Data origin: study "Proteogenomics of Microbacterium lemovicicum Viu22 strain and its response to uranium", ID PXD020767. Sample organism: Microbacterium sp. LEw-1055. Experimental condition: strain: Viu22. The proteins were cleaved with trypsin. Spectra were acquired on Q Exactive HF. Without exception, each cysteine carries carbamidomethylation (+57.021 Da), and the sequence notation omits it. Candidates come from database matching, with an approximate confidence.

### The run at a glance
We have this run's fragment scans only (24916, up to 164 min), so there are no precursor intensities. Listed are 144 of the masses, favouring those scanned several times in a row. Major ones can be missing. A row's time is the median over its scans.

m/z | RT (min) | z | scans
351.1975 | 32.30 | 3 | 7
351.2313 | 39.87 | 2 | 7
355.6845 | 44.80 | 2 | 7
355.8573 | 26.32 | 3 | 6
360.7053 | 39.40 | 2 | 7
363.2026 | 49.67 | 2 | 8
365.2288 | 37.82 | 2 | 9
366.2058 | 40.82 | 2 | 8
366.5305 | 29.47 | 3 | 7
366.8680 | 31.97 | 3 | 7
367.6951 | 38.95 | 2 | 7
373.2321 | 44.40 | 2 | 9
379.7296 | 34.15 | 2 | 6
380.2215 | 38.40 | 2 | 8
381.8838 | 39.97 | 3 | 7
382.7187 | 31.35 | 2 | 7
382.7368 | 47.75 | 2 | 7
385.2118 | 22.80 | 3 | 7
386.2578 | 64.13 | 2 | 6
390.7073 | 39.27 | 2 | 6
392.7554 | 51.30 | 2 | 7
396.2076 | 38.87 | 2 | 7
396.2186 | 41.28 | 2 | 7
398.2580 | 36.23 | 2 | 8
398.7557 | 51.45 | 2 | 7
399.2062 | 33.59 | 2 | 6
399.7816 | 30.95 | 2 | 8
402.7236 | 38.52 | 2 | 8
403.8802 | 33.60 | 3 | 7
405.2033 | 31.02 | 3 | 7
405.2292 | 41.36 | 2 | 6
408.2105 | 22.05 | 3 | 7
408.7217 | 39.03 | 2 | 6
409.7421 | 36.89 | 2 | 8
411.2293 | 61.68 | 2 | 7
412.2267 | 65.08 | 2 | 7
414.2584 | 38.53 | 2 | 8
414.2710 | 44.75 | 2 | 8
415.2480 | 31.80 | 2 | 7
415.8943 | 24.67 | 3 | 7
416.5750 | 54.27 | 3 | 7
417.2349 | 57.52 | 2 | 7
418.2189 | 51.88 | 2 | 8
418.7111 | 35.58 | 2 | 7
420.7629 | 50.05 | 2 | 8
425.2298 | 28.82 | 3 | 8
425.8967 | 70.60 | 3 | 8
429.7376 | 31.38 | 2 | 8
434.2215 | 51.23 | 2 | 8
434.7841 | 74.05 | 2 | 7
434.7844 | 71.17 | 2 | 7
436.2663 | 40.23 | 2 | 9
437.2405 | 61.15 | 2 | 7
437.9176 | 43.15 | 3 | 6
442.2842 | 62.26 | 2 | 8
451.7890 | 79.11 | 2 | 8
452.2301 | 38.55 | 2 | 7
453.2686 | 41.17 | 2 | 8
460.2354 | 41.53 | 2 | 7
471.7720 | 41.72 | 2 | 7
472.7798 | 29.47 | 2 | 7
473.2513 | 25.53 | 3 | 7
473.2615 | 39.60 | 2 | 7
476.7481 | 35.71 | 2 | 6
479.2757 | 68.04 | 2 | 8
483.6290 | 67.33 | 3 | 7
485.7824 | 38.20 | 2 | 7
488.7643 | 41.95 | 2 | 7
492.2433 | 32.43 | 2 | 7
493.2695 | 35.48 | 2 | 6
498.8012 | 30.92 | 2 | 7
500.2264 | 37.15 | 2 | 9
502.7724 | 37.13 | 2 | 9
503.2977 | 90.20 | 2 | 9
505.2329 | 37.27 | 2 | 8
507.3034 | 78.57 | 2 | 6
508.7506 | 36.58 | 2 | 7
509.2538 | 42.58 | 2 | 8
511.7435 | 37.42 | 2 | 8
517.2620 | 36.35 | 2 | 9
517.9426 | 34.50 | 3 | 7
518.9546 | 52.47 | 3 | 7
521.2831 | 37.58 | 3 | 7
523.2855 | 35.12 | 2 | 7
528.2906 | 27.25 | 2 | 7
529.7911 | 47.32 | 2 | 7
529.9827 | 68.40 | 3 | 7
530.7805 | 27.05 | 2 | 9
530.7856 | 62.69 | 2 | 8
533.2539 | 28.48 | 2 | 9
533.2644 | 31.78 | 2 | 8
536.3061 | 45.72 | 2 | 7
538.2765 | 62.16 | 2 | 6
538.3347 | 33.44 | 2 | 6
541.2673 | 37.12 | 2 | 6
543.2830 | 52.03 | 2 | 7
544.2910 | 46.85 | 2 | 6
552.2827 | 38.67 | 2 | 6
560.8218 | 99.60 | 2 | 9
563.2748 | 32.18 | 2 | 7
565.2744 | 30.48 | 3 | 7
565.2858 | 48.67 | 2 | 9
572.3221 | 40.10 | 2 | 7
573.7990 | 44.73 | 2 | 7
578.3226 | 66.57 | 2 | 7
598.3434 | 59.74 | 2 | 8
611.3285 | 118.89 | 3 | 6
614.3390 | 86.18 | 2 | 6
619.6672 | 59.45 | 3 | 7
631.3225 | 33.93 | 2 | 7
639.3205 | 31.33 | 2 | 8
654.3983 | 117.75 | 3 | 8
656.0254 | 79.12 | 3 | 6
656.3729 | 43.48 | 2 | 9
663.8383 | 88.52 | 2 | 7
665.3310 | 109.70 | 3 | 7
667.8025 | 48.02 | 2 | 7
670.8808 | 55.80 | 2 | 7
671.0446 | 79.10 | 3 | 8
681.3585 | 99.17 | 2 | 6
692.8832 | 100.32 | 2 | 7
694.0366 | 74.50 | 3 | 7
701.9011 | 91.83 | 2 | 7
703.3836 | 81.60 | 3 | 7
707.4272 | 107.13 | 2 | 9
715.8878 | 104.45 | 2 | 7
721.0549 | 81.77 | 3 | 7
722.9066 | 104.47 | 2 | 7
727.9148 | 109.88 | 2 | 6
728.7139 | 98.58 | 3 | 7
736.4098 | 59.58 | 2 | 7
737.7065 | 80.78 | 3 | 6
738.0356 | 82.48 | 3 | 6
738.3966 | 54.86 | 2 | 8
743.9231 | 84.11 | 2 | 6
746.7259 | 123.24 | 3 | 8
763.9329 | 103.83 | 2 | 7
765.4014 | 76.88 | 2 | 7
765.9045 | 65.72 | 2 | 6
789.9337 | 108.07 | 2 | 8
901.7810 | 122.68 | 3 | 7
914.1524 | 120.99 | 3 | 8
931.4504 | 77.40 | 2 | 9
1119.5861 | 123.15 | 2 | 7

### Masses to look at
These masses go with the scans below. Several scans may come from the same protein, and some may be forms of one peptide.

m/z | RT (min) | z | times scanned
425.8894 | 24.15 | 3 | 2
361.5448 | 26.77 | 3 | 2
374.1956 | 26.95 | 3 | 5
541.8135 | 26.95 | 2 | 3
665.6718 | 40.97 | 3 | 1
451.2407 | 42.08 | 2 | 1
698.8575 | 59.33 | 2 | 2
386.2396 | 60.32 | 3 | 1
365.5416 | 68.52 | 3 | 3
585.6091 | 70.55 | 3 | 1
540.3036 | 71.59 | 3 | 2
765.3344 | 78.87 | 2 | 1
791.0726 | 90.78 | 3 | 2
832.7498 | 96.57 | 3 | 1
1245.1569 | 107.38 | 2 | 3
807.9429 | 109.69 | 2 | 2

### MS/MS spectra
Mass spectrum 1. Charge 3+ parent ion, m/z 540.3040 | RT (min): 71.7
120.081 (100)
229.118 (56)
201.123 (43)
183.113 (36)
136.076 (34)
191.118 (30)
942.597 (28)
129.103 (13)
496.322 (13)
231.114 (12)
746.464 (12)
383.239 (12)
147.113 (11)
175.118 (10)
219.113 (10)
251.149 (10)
Possible identities:
- LDAFTEPVHILHVK	90%
Ions assigned:
mz,ion
120.081,imm F
229.118,b2
201.123,a2
191.118,int. AF-CO
942.597,y8
129.103,y1-H2O
496.322,y4
746.464,y6
383.239,y3
147.113,y1
219.113,int. AF
251.149,int. HI

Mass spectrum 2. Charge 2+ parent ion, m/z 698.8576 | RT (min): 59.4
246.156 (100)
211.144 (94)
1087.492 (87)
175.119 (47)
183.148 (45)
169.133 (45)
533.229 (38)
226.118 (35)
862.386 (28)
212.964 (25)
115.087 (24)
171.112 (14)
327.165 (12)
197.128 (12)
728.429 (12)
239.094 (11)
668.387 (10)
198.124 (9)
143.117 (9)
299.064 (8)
Possible identities:
- IPVPQTLDGDDAR	99%
Ions assigned:
mz,ion
246.156,y2
211.144,b2
1087.492,y10
175.119,y1
183.148,a2
169.133,int. PV-CO
533.229,y5
226.118,int. PQ
862.386,y8
327.165,int. PQT
197.128,int. PV
198.124,int. PQ-CO

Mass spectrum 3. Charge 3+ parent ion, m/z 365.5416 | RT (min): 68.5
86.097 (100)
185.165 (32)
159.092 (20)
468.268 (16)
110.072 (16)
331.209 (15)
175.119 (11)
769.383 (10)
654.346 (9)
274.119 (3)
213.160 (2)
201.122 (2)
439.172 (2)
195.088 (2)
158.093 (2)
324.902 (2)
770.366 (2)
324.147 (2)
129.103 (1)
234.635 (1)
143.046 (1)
Possible identities:
- LVIDWHGVR	99%
Ions assigned:
mz,ion
86.097,imm L/I
185.165,a2
159.092,imm W
468.268,y4
110.072,imm H
331.209,y3
175.119,y1
654.346,y5
213.160,b2
439.172,int. DWH
195.088,int. HG
158.093,y1-NH3
324.147,int. WH
234.635,y4++

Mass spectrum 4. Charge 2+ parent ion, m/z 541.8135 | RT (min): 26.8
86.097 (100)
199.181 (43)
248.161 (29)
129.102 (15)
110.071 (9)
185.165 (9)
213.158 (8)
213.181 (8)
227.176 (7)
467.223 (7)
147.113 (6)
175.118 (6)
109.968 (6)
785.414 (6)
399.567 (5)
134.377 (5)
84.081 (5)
Possible identities:
- IIAAHTIDTK	90%
Ions assigned:
mz,ion
86.097,imm L/I
199.181,a2
248.161,y2
129.102,y1-H2O
110.071,imm H
227.176,b2
467.223,int. HTID
147.113,y1
785.414,y7
84.081,imm K-NH3

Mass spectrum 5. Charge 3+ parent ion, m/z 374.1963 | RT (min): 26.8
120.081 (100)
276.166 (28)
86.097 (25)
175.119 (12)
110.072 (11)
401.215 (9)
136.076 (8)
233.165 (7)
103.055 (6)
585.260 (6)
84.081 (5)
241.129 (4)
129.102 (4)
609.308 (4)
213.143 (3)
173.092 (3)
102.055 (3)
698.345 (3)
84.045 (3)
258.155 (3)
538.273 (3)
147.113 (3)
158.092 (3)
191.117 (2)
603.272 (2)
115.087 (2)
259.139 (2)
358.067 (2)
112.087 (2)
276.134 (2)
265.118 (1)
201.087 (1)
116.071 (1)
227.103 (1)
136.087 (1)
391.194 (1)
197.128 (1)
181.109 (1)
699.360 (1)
Possible identities:
- FITRPDDTR	98%
Ions assigned:
mz,ion
120.081,imm F
276.166,y2
86.097,imm L/I
175.119,y1
233.165,a2
585.260,y5-H2O
258.155,y2-H2O
158.092,y1-NH3
603.272,y5
259.139,y2-NH3
112.087,imm R-NH3
391.194,y3

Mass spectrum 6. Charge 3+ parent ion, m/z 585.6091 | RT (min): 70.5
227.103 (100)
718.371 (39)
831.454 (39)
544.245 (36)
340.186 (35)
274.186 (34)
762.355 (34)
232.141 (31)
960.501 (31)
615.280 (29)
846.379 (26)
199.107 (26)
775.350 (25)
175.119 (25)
Possible identities:
- GRGASDAFFADVEAEGR	90%
Ions assigned:
mz,ion
544.245,b6
762.355,b8
232.141,y2
615.280,b7
846.379,y8
775.350,y7
175.119,y1
Likely co-fragmented peptide: LPELTVDEVR, 2+, precursor 585.82. Ions: y2 274.186, b3 340.186, y6 718.371, y7 831.454, y8 960.501

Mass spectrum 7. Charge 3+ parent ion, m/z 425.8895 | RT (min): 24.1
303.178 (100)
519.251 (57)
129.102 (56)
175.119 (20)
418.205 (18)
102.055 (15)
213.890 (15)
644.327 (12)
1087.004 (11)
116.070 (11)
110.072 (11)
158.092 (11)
Possible identities:
- VKADTEITDGAR	90%
Ions assigned:
mz,ion
303.178,y3
519.251,y5
175.119,y1
418.205,y4
102.055,imm E
644.327,b6
158.092,y1-NH3

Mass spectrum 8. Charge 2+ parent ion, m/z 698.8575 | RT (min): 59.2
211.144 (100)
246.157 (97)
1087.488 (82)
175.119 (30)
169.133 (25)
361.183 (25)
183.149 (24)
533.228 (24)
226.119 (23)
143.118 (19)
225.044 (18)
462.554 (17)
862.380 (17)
Same precursor as scan 2 and at about the same time. Recurring here: scan 2's b2, y1, y2, y5, y8 and y10.
Possible identities:
- IPVPQTLDGDDAR	99%
Ions assigned:
mz,ion
211.144,b2
246.157,y2
1087.488,y10
175.119,y1
361.183,y3
183.149,a2
533.228,y5
226.119,int. PQ
862.380,y8

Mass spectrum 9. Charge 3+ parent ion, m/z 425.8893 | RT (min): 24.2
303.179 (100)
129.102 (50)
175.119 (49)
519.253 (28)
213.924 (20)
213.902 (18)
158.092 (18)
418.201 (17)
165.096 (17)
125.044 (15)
The same precursor as scan 7 and at about the same time. Recurring here: that scan's y1, y3, y4 and y5.
Possible identities:
- VKADTEITDGAR	90%
Ions assigned:
mz,ion
303.179,y3
175.119,y1
519.253,y5
158.092,y1-NH3
418.201,y4

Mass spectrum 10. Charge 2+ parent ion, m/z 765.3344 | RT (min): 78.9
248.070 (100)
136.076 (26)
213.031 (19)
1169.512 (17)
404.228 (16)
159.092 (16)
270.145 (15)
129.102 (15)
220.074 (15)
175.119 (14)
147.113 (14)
Possible identities:
- SCIEDESFASWAK	90%
Ions assigned:
mz,ion
248.070,b2
1169.512,y10
404.228,y3
159.092,imm W
129.102,y1-H2O
220.074,a2
147.113,y1

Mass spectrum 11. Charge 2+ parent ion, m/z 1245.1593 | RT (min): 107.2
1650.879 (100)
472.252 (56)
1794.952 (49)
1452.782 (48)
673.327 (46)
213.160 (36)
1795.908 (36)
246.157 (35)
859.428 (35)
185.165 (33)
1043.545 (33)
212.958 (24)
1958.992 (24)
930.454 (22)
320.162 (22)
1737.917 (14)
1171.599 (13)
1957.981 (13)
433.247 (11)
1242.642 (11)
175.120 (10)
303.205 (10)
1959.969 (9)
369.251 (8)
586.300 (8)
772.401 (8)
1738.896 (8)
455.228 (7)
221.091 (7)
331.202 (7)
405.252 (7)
Possible identities:
- VLVGYYGSPTPLAQLASVSNPEAR	99%
Ions assigned:
mz,ion
1650.879,y16
472.252,y4
1794.952,y18
1452.782,y14
673.327,y6
213.160,b2
246.157,y2
859.428,y8
185.165,a2
1043.545,y10
1958.992,y19 iso1
930.454,y9
320.162,int. VGY
1737.917,y17
1171.599,y11
1957.981,y19
433.247,int. LVGY
1242.642,y12
175.120,y1
369.251,b4
586.300,y5
772.401,y7
455.228,y4-NH3
221.091,int. GY

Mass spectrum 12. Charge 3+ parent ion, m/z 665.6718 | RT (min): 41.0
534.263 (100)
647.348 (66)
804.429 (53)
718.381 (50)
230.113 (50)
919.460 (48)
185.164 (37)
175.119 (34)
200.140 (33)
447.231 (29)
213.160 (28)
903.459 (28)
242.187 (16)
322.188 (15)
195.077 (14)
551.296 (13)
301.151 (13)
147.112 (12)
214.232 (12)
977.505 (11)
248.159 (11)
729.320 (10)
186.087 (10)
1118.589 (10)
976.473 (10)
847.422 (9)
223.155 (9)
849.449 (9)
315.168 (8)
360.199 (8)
Possible identities:
- TQALHIANQDGQAISSGQR	99%
Ions assigned:
mz,ion
534.263,y5
647.348,y6
718.381,y7
230.113,b2
175.119,y1
447.231,y4
903.459,y9
322.188,int. ALH
551.296,b5
301.151,b3
186.087,int. AN
849.449,b8
315.168,y6-H2O++
360.199,y3

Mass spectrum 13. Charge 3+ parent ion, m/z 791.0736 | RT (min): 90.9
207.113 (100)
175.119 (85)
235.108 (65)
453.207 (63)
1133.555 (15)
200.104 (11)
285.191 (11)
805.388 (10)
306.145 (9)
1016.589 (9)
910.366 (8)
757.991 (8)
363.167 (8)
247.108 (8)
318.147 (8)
Possible identities:
- YAAGLSASTFLRPQQVIDYDR	90%
Ions assigned:
mz,ion
207.113,a2
175.119,y1
235.108,b2
453.207,y3
1133.555,y9
200.104,int. AAG
306.145,b3
363.167,b4

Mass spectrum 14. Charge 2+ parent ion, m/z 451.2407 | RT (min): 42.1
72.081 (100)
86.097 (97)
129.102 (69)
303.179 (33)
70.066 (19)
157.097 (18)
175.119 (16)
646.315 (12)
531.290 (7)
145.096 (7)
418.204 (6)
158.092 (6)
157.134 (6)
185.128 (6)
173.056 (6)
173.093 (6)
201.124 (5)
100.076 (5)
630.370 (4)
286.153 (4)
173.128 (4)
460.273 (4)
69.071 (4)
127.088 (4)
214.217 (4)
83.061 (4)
Possible identities:
- GVVDIDGAR	99%
Ions assigned:
mz,ion
72.081,imm V
86.097,imm L/I
129.102,a2
303.179,y3
157.097,b2
175.119,y1
646.315,y6
531.290,y5
418.204,y4
158.092,y1-NH3
173.056,int. DG
286.153,y3-NH3

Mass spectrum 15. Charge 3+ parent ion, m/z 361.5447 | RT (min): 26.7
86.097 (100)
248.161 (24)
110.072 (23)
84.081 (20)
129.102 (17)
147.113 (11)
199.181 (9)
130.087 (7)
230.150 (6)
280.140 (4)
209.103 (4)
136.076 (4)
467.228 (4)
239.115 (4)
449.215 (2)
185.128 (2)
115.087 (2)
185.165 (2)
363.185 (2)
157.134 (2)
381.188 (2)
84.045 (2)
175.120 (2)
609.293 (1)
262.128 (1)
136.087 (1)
Possible identities:
- IIAAHTIDTK	90%
Ions assigned:
mz,ion
86.097,imm L/I
248.161,y2
110.072,imm H
84.081,imm K-NH3
129.102,y1-H2O
147.113,y1
199.181,a2
130.087,y1-NH3
230.150,y2-H2O
280.140,int. AAH
209.103,int. AH
467.228,int. HTID
239.115,int. HT
185.128,int. IA
363.185,y3
157.134,int. IA-CO
381.188,int. AAHT

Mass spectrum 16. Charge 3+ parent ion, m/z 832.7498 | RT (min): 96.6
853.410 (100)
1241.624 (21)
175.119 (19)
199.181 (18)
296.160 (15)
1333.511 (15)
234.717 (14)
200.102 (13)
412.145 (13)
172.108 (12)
Possible identities:
- QALEAAGVEASDLAAFVPHQANMR	60%
Ions assigned:
mz,ion
853.410,y7
1241.624,y11
175.119,y1
296.160,b3-NH3
200.102,b2
172.108,a2

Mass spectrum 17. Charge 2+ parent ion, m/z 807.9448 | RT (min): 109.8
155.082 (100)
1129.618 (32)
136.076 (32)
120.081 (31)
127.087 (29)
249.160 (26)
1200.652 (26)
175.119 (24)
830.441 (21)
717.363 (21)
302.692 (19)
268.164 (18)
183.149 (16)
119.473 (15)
Possible identities:
- GPIFASIVLADEINR	99%
Ions assigned:
mz,ion
155.082,b2
1129.618,y10
120.081,imm F
127.087,a2
1200.652,y11
175.119,y1
830.441,y7
717.363,y6
268.164,b3

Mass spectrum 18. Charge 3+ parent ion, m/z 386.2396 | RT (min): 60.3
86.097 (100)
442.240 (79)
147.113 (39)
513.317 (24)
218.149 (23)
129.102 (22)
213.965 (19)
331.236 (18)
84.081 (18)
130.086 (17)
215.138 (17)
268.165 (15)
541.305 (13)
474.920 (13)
Possible identities:
- RLDGVATILAK	99%
Ions assigned:
mz,ion
86.097,imm L/I
442.240,b4
147.113,y1
513.317,a5
218.149,y2
129.102,y1-H2O
331.236,y3
84.081,imm K-NH3
130.086,y1-NH3
215.138,int. TI
541.305,b5

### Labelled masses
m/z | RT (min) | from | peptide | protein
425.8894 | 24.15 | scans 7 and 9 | VKADTEITDGAR | -
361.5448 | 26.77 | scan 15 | IIAAHTIDTK | Helicase (A0A147F7Y0)
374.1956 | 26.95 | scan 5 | FITRPDDTR | -
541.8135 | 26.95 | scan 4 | IIAAHTIDTK | Helicase (A0A147F7Y0)
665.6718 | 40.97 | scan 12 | TQALHIANQDGQAISSGQR | -
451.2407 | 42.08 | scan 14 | GVVDIDGAR | -
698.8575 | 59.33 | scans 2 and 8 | IPVPQTLDGDDAR | -
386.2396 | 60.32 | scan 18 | RLDGVATILAK | Helicase (A0A147F7Y0)
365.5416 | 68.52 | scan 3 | LVIDWHGVR | -
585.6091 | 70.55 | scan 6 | GRGASDAFFADVEAEGR | -
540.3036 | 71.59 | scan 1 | LDAFTEPVHILHVK | -
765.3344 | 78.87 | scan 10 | SCIEDESFASWAK | -
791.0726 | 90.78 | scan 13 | YAAGLSASTFLRPQQVIDYDR | -
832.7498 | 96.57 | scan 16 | QALEAAGVEASDLAAFVPHQANMR (uncertain) | -
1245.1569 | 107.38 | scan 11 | VLVGYYGSPTPLAQLASVSNPEAR | -
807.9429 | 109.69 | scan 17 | GPIFASIVLADEINR | MoxR-like ATPase (A0A4Y4B8H6)

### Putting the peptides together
- Scans 4, 15 and 18: 2 peptides of Helicase (RSA3_08570, A0A147F7Y0, Microbacterium testaceum). These scans cover residues 88-98 and 665-674 of its 719 residues.